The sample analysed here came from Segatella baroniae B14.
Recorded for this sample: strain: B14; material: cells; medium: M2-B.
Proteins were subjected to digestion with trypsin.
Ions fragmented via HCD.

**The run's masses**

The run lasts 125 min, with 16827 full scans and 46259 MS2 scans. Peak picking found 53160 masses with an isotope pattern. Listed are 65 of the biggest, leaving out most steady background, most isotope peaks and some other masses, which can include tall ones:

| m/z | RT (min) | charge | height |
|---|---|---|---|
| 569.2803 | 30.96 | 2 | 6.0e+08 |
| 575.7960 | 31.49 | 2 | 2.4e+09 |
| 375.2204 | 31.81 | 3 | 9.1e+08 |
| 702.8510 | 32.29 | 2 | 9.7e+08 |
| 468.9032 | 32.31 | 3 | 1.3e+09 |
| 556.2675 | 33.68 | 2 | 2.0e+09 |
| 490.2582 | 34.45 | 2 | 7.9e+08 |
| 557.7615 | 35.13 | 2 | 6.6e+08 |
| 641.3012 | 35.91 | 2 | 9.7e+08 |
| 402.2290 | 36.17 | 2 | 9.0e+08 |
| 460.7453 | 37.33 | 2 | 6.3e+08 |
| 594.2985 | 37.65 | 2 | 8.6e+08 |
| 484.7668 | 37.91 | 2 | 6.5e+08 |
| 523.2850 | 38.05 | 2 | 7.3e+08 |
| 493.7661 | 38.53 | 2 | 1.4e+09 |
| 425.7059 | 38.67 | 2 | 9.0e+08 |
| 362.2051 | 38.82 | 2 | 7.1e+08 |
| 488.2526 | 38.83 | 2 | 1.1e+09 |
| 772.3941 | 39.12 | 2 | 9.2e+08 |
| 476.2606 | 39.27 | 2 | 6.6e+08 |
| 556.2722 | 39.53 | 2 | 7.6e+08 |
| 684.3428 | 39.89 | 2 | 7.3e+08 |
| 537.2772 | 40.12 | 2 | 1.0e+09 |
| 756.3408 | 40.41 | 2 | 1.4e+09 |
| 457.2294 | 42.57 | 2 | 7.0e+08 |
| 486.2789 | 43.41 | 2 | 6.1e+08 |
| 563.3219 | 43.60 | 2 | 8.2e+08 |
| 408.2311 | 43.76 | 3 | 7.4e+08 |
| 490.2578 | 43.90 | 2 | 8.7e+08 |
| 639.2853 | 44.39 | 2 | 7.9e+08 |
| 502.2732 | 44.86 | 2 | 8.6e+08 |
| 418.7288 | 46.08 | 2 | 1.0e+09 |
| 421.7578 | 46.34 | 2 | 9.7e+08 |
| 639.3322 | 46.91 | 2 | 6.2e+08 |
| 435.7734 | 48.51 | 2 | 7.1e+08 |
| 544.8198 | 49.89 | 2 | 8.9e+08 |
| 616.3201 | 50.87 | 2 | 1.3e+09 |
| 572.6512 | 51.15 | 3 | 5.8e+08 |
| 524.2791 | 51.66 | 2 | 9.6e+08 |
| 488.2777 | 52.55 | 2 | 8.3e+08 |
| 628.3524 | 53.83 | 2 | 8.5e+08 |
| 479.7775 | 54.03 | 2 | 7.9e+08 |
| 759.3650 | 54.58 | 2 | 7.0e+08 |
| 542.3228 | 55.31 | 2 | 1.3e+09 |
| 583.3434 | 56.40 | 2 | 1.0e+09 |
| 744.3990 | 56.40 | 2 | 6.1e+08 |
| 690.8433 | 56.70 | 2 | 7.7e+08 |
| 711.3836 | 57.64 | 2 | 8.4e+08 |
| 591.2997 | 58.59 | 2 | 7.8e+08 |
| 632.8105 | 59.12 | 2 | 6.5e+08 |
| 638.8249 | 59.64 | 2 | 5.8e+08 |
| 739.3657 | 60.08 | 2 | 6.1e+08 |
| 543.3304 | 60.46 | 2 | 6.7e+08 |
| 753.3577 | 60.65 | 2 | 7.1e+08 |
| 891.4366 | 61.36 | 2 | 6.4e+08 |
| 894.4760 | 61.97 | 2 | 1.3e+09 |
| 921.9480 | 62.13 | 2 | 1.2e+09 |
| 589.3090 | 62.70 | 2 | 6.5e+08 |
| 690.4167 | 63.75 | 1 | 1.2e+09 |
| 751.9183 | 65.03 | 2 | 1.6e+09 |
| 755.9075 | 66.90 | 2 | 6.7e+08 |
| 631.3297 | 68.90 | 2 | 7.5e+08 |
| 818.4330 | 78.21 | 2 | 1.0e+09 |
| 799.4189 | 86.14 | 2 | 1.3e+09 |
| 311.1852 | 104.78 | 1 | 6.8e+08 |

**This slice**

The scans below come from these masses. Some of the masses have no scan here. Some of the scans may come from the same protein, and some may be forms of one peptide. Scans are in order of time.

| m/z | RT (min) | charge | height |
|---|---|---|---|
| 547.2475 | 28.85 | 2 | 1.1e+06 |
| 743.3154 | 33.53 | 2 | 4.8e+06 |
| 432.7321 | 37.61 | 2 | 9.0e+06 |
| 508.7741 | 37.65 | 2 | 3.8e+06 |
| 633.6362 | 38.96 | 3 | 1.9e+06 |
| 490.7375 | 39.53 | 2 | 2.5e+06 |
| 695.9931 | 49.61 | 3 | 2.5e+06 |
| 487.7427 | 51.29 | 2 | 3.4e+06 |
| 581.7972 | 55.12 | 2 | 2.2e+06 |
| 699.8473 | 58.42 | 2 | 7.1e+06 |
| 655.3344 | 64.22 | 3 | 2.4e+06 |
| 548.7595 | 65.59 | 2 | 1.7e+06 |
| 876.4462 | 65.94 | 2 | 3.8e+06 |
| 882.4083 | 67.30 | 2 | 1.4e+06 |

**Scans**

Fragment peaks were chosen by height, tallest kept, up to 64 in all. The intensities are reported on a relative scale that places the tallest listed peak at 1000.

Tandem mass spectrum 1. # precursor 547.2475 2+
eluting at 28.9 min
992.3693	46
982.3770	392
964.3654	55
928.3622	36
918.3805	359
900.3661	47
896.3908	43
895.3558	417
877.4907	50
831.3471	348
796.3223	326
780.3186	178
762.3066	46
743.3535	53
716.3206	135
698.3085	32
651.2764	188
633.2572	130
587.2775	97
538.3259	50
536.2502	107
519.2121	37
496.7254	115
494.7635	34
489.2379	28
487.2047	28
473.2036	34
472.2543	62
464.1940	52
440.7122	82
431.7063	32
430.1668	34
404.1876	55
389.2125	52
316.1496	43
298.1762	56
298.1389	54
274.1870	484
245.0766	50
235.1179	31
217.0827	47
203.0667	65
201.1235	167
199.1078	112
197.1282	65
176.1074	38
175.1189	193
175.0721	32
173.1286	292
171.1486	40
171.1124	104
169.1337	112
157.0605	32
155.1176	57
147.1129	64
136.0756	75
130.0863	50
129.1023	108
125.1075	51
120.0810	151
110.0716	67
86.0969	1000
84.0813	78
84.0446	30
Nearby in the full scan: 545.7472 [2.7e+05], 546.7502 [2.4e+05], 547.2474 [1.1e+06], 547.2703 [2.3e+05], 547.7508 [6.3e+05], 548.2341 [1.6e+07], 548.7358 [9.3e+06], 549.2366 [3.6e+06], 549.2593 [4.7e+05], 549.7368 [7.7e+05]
Proposed sequence: TPVYNDNDR (high)
Matched peaks:
m/z 796.3223: y6
m/z 175.1189: y1
m/z 633.2572: y5
m/z 496.7254: y8++
m/z 199.1078: b2
m/z 171.1124: a2
m/z 136.0756: immonium Y
m/z 298.1762: b3
m/z 404.1876: y3
m/z 519.2121: y4
Likely interfering peptide: LSDEDM[Oxidation]DVR (2+), giving b2 201.1235, y2 274.1870, b3 316.1496, y3 389.2125, y4 536.2502, y5 651.2764, y6 780.3186, y8 982.3770

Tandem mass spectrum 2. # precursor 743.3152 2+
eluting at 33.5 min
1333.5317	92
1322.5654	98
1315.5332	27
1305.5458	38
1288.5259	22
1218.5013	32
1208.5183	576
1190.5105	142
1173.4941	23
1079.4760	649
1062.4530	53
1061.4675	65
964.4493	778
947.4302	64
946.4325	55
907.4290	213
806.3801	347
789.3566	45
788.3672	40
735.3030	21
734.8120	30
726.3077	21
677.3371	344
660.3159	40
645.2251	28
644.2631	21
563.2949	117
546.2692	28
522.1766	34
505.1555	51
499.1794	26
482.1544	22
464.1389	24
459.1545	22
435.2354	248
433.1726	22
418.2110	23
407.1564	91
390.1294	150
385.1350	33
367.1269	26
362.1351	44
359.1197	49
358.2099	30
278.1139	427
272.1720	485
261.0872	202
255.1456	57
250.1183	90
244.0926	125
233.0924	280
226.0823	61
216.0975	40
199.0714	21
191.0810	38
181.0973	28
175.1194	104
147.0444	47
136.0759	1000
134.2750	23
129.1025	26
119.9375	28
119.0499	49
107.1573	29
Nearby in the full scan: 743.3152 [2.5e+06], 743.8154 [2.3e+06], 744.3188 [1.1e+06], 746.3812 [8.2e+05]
Proposed sequence: YNEDGTENQYPR (high)
Matched peaks:
m/z 136.0759: immonium Y
m/z 964.4493: y8
m/z 1079.4760: y9
m/z 1208.5183: y10
m/z 272.1720: y2
m/z 278.1139: b2
m/z 806.3801: y6
m/z 677.3371: y5
m/z 435.2354: y3
m/z 907.4290: y7
m/z 261.0872: b2-NH3
m/z 390.1294: b3-NH3
m/z 1190.5105: y10-H2O
m/z 244.0926: int(NE)
m/z 563.2949: y4
m/z 175.1194: y1
m/z 1322.5654: y11
m/z 407.1564: b3
m/z 250.1183: a2
m/z 1061.4675: y9-H2O
m/z 947.4302: y8-NH3
m/z 226.0823: int(NE-H2O)
m/z 255.1456: y2-NH3
m/z 946.4325: y8-H2O
m/z 1062.4530: y9-NH3
m/z 505.1555: b4-NH3
m/z 359.1197: int(NED)
m/z 789.3566: y6-NH3
m/z 660.3159: y5-NH3
m/z 788.3672: y6-H2O
m/z 216.0975: int(NE-CO)
m/z 1305.5458: y11-NH3
m/z 546.2692: y4-NH3
m/z 418.2110: y3-NH3

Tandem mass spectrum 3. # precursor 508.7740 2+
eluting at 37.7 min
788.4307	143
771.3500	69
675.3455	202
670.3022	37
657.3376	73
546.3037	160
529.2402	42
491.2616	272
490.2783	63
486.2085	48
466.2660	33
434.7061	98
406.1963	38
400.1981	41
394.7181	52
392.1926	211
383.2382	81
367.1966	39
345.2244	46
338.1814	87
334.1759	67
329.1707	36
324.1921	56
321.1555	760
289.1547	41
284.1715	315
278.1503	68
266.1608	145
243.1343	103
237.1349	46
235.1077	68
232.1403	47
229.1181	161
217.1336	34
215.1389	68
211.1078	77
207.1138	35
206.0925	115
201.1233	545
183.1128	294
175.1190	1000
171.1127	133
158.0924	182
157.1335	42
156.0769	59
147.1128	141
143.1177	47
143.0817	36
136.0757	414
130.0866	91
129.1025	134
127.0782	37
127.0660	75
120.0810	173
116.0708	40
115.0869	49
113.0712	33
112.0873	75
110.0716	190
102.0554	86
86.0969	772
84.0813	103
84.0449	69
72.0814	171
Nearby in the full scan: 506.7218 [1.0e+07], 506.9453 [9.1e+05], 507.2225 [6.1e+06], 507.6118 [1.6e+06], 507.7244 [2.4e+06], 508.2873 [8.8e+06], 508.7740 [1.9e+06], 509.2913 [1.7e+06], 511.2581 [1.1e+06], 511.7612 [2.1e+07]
Proposed sequence: EVIEYVHK (high)
Matched peaks:
m/z 86.0969: immonium L/I
m/z 201.1233: a2
m/z 136.0757: immonium Y
m/z 284.1715: y2
m/z 675.3455: y5
m/z 110.0716: immonium H
m/z 72.0814: immonium V
m/z 229.1181: b2
m/z 546.3037: y4
m/z 266.1608: y2-H2O
m/z 788.4307: y6
m/z 147.1128: y1
m/z 129.1025: y1-H2O
m/z 84.0813: immonium K-NH3
m/z 243.1343: int(IE)
m/z 130.0866: y1-NH3
m/z 102.0554: a1
m/z 383.2382: y3
m/z 211.1078: b2-H2O
m/z 657.3376: y5-H2O
m/z 84.0449: immonium E-H2O
m/z 215.1389: int(IE-CO)
m/z 324.1921: b3-H2O
m/z 394.7181: y6++
m/z 237.1349: int(VH)
m/z 529.2402: int(EYVH)
m/z 400.1981: int(YVH)
m/z 406.1963: int(IEY)
m/z 329.1707: y5-H2O++

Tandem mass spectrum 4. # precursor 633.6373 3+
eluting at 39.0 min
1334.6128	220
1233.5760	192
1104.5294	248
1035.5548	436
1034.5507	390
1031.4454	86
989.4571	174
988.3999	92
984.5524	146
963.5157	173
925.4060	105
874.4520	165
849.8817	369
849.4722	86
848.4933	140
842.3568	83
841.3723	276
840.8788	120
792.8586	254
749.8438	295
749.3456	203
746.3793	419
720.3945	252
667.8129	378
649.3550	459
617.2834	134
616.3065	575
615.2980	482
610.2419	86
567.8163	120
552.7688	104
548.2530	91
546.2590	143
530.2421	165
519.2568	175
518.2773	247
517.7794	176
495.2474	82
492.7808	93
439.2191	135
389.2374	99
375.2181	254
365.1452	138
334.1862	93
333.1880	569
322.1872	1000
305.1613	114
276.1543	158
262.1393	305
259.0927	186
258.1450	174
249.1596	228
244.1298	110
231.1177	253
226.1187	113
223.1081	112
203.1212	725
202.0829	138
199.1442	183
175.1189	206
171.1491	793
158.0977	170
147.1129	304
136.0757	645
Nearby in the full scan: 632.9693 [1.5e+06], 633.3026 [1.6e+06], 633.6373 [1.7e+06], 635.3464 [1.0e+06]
Proposed sequence: VVNSYTEDDKINADGTR isolated at M+2 (high)
Matched peaks:
m/z 171.1491: a2
m/z 136.0757: immonium Y
m/z 333.1880: y3
m/z 746.3793: y7
m/z 667.8129: y12++
m/z 849.8817: y15++
m/z 749.8438: y13++ M+1
m/z 841.3723: y15-NH3++
m/z 792.8586: y14++
m/z 1104.5294: y10
m/z 1334.6128: y12
m/z 175.1189: y1
m/z 749.3456: y13++
m/z 1233.5760: y11
m/z 199.1442: b2
m/z 519.2568: y5
m/z 546.2590: b5-NH3
m/z 365.1452: int(NSY)
m/z 617.2834: y11++
m/z 840.8788: y15-H2O++
m/z 552.7688: y10++

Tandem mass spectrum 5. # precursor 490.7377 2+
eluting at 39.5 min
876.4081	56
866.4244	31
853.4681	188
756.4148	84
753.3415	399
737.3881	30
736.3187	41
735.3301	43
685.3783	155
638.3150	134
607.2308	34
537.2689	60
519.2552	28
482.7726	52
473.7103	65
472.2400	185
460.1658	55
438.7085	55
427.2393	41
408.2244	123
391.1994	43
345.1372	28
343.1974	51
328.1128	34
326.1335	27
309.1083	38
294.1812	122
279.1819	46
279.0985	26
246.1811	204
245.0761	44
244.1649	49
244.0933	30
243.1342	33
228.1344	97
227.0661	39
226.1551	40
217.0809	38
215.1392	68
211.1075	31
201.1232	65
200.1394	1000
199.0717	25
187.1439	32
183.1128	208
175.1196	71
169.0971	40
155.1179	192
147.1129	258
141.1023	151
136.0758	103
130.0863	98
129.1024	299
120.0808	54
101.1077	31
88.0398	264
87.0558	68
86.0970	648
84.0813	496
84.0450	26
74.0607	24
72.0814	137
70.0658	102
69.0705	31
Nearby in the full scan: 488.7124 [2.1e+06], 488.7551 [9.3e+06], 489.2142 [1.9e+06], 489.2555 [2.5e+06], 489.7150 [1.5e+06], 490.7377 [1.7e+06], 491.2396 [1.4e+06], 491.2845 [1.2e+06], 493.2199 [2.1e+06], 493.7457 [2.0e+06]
Proposed sequence: NIDTENFK (high)
Matched peaks:
m/z 200.1394: a2
m/z 86.0970: immonium L/I
m/z 84.0813: immonium K-NH3
m/z 753.3415: y6
m/z 129.1024: y1-H2O
m/z 88.0398: immonium D
m/z 147.1129: y1
m/z 638.3150: y5
m/z 408.2244: y3
m/z 294.1812: y2
m/z 130.0863: y1-NH3
m/z 228.1344: b2
m/z 87.0558: a1
m/z 537.2689: y4
m/z 460.1658: int(DTEN)
m/z 120.0808: immonium F
m/z 735.3301: y6-H2O
m/z 391.1994: y3-NH3
m/z 736.3187: y6-NH3
m/z 217.0809: int(DT)
m/z 211.1075: b2-NH3
m/z 101.1077: immonium K
m/z 866.4244: y7
m/z 244.0933: int(EN)
m/z 519.2552: y4-H2O
m/z 326.1335: b3-NH3
m/z 84.0450: immonium E-H2O
m/z 199.0717: int(DT-H2O)
m/z 74.0607: immonium T

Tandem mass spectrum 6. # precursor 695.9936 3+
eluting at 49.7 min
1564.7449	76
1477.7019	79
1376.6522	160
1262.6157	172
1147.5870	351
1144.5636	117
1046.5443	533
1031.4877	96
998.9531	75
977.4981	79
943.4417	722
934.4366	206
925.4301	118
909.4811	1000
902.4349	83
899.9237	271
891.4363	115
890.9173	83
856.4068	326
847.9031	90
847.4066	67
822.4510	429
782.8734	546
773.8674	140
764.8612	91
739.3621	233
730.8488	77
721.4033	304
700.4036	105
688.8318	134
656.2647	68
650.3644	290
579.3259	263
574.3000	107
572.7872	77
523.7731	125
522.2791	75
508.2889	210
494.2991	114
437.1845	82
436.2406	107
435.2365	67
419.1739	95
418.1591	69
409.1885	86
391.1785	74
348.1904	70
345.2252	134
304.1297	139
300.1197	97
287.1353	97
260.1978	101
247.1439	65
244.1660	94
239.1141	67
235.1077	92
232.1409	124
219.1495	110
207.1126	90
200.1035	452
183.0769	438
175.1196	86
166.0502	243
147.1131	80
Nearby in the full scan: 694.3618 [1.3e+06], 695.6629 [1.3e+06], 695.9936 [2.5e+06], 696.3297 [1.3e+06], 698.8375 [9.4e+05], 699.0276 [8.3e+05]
Proposed sequence: AQSSFSTNDTHSTAAAYLGR isolated at M+1 (high)
Matched peaks:
m/z 909.4811: y9
m/z 943.4417: y18++
m/z 782.8734: y15++
m/z 1046.5443: y10
m/z 200.1035: b2
m/z 183.0769: b2-NH3
m/z 822.4510: y8
m/z 1147.5870: y11
m/z 856.4068: y16++
m/z 721.4033: y7
m/z 650.3644: y6
m/z 899.9237: y17++
m/z 579.3259: y5
m/z 739.3621: y14++
m/z 508.2889: y4
m/z 934.4366: y18-H2O++
m/z 1262.6157: y12
m/z 1376.6522: y13
m/z 773.8674: y15-H2O++
m/z 345.2252: y3
m/z 688.8318: y13++
m/z 523.7731: y10++
m/z 232.1409: y2
m/z 574.3000: y11++
m/z 287.1353: b3
m/z 235.1077: int(SF)
m/z 207.1126: int(SF-CO)
m/z 847.9031: y16-H2O++ M+1
m/z 175.1196: y1
m/z 890.9173: y17-H2O++
m/z 1477.7019: y14
m/z 730.8488: y14-NH3++
m/z 1564.7449: y15
m/z 998.9531: y19-NH3++
m/z 348.1904: int(AYL)
m/z 418.1591: int(STND)
m/z 239.1141: int(TH)
m/z 847.4066: y16-H2O++

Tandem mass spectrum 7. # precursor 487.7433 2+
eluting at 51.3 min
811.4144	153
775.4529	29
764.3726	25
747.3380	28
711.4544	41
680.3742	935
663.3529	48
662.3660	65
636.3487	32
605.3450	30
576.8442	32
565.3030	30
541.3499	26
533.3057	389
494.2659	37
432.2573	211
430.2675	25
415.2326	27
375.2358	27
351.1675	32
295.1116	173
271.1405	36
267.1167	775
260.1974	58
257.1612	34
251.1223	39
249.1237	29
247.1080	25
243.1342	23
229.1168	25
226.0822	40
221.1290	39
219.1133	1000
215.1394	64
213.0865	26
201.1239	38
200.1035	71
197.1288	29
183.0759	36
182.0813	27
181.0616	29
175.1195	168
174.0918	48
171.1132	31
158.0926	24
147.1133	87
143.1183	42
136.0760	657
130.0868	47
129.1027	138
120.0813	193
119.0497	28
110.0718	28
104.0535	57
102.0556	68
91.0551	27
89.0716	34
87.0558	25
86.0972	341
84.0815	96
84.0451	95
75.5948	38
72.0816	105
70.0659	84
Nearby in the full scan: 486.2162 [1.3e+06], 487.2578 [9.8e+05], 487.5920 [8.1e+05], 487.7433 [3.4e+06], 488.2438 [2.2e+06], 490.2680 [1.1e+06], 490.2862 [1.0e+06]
Proposed sequence: YMFTGTVR (high)
Matched peaks:
m/z 680.3742: y6
m/z 267.1167: a2
m/z 136.0760: immonium Y
m/z 533.3057: y5
m/z 432.2573: y4
m/z 120.0813: immonium F
m/z 295.1116: b2
m/z 175.1195: y1
m/z 811.4144: y7
m/z 72.0816: immonium V
m/z 662.3660: y6-H2O
m/z 104.0535: immonium M
m/z 663.3529: y6-NH3
m/z 221.1290: int(FT-CO)
m/z 201.1239: int(TV)
m/z 257.1612: y2-NH3
m/z 249.1237: int(FT)
m/z 415.2326: y4-NH3
m/z 375.2358: y3
m/z 158.0926: y1-NH3

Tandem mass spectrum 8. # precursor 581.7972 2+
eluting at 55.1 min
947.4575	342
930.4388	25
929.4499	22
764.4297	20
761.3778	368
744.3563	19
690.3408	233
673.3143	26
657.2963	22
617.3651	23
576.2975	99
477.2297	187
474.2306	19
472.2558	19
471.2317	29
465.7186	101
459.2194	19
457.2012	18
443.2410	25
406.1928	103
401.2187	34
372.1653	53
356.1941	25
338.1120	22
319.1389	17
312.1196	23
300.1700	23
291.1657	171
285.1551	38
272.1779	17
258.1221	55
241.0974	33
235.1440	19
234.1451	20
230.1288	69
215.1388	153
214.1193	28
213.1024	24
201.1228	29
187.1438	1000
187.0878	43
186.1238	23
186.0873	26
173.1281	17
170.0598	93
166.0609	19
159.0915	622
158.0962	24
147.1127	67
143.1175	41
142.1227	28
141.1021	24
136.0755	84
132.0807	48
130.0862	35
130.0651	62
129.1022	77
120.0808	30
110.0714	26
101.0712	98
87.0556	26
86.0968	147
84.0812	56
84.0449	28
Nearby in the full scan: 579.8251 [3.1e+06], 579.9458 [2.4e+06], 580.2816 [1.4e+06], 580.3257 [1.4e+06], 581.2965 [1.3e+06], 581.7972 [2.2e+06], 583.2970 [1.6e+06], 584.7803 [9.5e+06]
Proposed sequence: TLWANVADGSK isolated at M+1 (high)
Matched peaks:
m/z 187.1438: a2
m/z 159.0915: immonium W
m/z 761.3778: y8
m/z 947.4575: y9
m/z 690.3408: y7
m/z 477.2297: y5
m/z 291.1657: y3
m/z 215.1388: b2
m/z 86.0968: immonium L/I
m/z 406.1928: y4
m/z 465.7186: y9-NH3++
m/z 576.2975: y6
m/z 129.1022: y1-H2O
m/z 230.1288: int(WA-CO)
m/z 147.1127: y1
m/z 84.0812: immonium K-NH3
m/z 258.1221: int(WA)
m/z 372.1653: int(WAN)
m/z 285.1551: int(ANV)
m/z 130.0862: y1-NH3
m/z 401.2187: b3
m/z 471.2317: int(WANV)
m/z 214.1193: int(NV)
m/z 673.3143: y7-NH3
m/z 87.0556: immonium N
m/z 186.0873: int(AN)
m/z 930.4388: y9-NH3
m/z 356.1941: int(ANVA)
m/z 186.1238: int(NV-CO)
m/z 300.1700: int(LW)
m/z 929.4499: y9-H2O
m/z 234.1451: y2
m/z 459.2194: y5-H2O
m/z 744.3563: y8-NH3
m/z 474.2306: y9++
m/z 472.2558: b4
m/z 272.1779: int(LW-CO)

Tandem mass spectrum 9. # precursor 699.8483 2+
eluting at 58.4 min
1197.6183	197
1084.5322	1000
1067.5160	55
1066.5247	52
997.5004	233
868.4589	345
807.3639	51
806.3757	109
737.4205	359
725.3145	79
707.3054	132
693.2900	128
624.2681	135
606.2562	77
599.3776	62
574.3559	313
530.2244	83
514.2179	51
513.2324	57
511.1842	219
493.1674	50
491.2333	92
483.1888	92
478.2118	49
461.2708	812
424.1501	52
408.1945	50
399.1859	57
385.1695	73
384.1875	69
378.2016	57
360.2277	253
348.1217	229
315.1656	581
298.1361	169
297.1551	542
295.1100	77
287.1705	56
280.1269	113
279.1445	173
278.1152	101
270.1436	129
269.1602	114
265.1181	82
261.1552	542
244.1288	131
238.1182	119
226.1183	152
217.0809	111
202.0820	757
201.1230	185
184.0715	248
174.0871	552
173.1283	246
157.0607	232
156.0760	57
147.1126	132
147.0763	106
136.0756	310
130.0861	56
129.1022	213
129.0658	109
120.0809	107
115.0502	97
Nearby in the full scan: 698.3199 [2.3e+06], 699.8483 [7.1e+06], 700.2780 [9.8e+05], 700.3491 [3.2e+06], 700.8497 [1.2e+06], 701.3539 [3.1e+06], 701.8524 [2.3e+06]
Proposed sequence: unidentified

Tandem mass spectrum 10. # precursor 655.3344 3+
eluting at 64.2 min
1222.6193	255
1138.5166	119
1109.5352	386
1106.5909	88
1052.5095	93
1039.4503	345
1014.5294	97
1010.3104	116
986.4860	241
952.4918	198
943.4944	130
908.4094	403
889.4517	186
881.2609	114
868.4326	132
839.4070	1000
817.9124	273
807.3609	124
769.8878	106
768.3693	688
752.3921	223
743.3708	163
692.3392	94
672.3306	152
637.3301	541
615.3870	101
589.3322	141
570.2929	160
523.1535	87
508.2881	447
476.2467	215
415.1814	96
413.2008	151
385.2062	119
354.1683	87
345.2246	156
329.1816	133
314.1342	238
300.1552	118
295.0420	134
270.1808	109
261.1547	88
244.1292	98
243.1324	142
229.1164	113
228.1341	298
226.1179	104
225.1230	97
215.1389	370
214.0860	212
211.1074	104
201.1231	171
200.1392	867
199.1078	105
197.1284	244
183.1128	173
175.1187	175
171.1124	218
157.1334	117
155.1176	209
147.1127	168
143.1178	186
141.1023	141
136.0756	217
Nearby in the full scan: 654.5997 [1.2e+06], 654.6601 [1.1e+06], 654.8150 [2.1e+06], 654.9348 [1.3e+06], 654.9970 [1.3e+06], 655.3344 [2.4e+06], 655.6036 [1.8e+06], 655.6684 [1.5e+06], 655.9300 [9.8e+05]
Proposed sequence: NITPTDVLGYHYISGANK isolated at M+1 (high)
Matched peaks:
m/z 200.1392: a2
m/z 1109.5352: y10
m/z 228.1341: b2
m/z 817.9124: y15++
m/z 1222.6193: y11
m/z 314.1342: int(PTD)
m/z 752.3921: y7
m/z 136.0756: immonium Y
m/z 476.2467: y5
m/z 889.4517: y8
m/z 147.1127: y1
m/z 413.2008: int(PTDV)
m/z 589.3322: y6
m/z 329.1816: b3
m/z 868.4326: y16++
m/z 385.2062: int(DVLG)
m/z 300.1552: int(TPT)
m/z 270.1808: int(VLG)
m/z 211.1074: b2-NH3
m/z 244.1292: y2-NH3
m/z 415.1814: int(TPTD)
m/z 1052.5095: y9
m/z 261.1547: y2

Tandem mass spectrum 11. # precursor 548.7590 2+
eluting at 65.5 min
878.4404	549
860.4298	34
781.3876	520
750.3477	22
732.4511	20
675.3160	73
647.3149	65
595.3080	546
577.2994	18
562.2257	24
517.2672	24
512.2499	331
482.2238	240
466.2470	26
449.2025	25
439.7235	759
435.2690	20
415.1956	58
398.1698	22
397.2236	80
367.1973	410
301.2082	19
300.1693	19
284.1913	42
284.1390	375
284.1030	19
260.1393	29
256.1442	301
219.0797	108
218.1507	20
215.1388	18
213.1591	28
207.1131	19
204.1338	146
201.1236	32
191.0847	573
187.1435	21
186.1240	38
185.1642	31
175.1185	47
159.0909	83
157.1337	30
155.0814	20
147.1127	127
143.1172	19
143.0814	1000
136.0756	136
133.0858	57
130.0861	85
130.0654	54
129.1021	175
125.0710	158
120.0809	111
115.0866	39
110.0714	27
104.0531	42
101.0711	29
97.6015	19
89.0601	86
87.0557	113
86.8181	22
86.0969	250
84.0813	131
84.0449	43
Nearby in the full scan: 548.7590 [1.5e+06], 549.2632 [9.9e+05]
Proposed sequence: SMPWLDYGK (high)
Matched peaks:
m/z 439.7235: y7++
m/z 191.0847: a2
m/z 878.4404: y7
m/z 595.3080: y5
m/z 781.3876: y6
m/z 367.1973: y3
m/z 284.1390: int(PW)
m/z 512.2499: int(PWLD)
m/z 256.1442: int(PW-CO)
m/z 86.0969: immonium L/I
m/z 482.2238: y4
m/z 129.1021: y1-H2O
m/z 204.1338: y2
m/z 136.0756: immonium Y
m/z 84.0813: immonium K-NH3
m/z 147.1127: y1
m/z 219.0797: b2
m/z 130.0861: y1-NH3
m/z 159.0909: immonium W
m/z 397.2236: int(PWL)
m/z 675.3160: int(PWLDY)
m/z 415.1956: int(WLD)
m/z 104.0531: immonium M
m/z 186.1240: y2-H2O
m/z 860.4298: y7-H2O
m/z 449.2025: int(LDYG)
m/z 300.1693: int(WL)
m/z 577.2994: y5-H2O

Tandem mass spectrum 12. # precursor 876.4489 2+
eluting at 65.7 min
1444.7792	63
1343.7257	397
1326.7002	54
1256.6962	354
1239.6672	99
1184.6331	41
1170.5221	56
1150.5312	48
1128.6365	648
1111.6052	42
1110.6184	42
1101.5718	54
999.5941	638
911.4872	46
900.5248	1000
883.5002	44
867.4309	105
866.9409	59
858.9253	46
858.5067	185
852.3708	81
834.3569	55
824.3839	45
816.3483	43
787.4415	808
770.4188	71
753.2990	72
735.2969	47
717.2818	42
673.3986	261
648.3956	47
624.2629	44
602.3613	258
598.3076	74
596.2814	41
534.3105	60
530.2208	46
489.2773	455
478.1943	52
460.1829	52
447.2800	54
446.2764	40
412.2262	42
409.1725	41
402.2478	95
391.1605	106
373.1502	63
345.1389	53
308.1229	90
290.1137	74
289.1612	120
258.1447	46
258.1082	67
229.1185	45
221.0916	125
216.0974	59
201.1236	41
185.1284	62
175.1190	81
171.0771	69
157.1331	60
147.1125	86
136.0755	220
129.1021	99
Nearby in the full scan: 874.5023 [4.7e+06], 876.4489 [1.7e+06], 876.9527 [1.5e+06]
Proposed sequence: YGSTSQEVINALSINR (high)
Matched peaks:
m/z 900.5248: y8
m/z 787.4415: y7
m/z 1128.6365: y10
m/z 999.5941: y9
m/z 489.2773: y4
m/z 1343.7257: y12
m/z 1256.6962: y11
m/z 673.3986: y6
m/z 602.3613: y5
m/z 136.0755: immonium Y
m/z 221.0916: b2
m/z 289.1612: y2
m/z 391.1605: b4-H2O
m/z 1239.6672: y11-NH3
m/z 402.2478: y3
m/z 308.1229: b3
m/z 175.1190: y1
m/z 852.3708: b8
m/z 290.1137: b3-H2O
m/z 753.2990: b7
m/z 770.4188: y7-NH3
m/z 258.1082: int(QE)
m/z 1444.7792: y13
m/z 185.1284: int(AL)
m/z 157.1331: int(AL-CO)
m/z 216.0974: int(SQ)
m/z 834.3569: b8-H2O
m/z 1326.7002: y12-NH3
m/z 345.1389: int(SQE)
m/z 478.1943: b5-H2O
m/z 1150.5312: b11
m/z 735.2969: b7-H2O
m/z 229.1185: int(EV)
m/z 624.2629: b6
m/z 883.5002: y8-NH3
m/z 1111.6052: y10-NH3
m/z 1110.6184: y10-H2O
m/z 201.1236: int(LS)
m/z 409.1725: b4

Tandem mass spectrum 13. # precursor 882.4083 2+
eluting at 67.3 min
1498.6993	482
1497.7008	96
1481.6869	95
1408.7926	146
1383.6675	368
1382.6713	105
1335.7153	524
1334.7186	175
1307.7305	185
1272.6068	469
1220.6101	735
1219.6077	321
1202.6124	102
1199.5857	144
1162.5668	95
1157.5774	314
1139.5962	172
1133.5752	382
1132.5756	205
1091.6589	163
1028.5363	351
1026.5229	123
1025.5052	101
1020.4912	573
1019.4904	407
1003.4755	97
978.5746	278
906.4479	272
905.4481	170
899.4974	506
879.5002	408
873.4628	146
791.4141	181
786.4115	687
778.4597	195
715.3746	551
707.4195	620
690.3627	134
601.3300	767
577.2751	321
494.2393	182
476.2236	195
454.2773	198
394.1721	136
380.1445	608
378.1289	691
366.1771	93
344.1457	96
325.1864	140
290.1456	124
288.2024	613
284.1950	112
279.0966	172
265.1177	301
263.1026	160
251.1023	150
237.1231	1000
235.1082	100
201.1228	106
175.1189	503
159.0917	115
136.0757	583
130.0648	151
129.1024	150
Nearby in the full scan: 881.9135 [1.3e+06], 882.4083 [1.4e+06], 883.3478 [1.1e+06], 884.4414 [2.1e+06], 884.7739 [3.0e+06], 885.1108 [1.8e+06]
Proposed sequence: TYDYSLNNTLTWDR isolated at M+2 (high)
Matched peaks:
m/z 237.1231: a2
m/z 1220.6101: y10 M+1
m/z 380.1445: b3
m/z 136.0757: immonium Y
m/z 1020.4912: y8 M+1
m/z 175.1189: y1
m/z 1498.6993: y12 M+1
m/z 1019.4904: y8
m/z 1133.5752: y9 M+1
m/z 1383.6675: y11 M+1
m/z 577.2751: y4
m/z 1219.6077: y10
m/z 265.1177: b2
m/z 906.4479: y7 M+1
m/z 1132.5756: y9
m/z 476.2236: y3
m/z 791.4141: y6
m/z 905.4481: y7
m/z 690.3627: y5
m/z 290.1456: y2
m/z 159.0917: immonium W
m/z 1382.6713: y11
m/z 1497.7008: y12

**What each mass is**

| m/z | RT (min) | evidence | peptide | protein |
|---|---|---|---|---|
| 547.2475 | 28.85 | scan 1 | TPVYNDNDR | TonB-dependent receptor, plug (D8DT23) |
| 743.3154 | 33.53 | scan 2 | YNEDGTENQYPR | TonB-dependent receptor, plug (D8DT23) |
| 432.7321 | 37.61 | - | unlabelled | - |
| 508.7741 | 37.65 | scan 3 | EVIEYVHK | Putative phosphate-binding protein (D8E016) |
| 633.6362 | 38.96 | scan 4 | VVNSYTEDDKINADGTR isolated at M+2 | TonB-dependent receptor, plug (D8DT23) |
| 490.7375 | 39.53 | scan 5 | NIDTENFK | TonB-dependent receptor, plug (D8DT23) |
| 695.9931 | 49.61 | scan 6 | AQSSFSTNDTHSTAAAYLGR isolated at M+1 | TonB-dependent receptor, plug (D8DT23) |
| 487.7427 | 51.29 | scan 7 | YMFTGTVR | TonB-dependent receptor, plug (D8DT23) |
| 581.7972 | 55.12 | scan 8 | TLWANVADGSK isolated at M+1 | Putative phosphate-binding protein (D8E016) |
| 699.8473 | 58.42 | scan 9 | unlabelled | - |
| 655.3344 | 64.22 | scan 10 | NITPTDVLGYHYISGANK isolated at M+1 | TonB-dependent receptor, plug (D8DT23) |
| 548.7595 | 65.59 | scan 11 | SMPWLDYGK | TonB-dependent receptor, plug (D8DT23) |
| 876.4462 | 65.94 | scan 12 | YGSTSQEVINALSINR | TonB-dependent receptor, plug (D8DT23) |
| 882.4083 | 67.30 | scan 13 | TYDYSLNNTLTWDR isolated at M+2 | TonB-dependent receptor, plug (D8DT23) |

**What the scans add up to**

- Scans 1, 2, 4, 5, 6, 7, 10, 11, 12 and 13: 10 peptides of TonB-dependent receptor, plug (PBR_0517, D8DT23, Segatella baroniae). These scans cover residues 64-75, 156-169, 199-236, 245-252, 286-294, 328-343, 419-426 and 499-524 of its 525 residues.
- Scans 3 and 8: 2 peptides of Putative phosphate-binding protein (PBR_1106, D8E016, Segatella baroniae). These scans cover residues 200-207 and 269-279 of its 319 residues.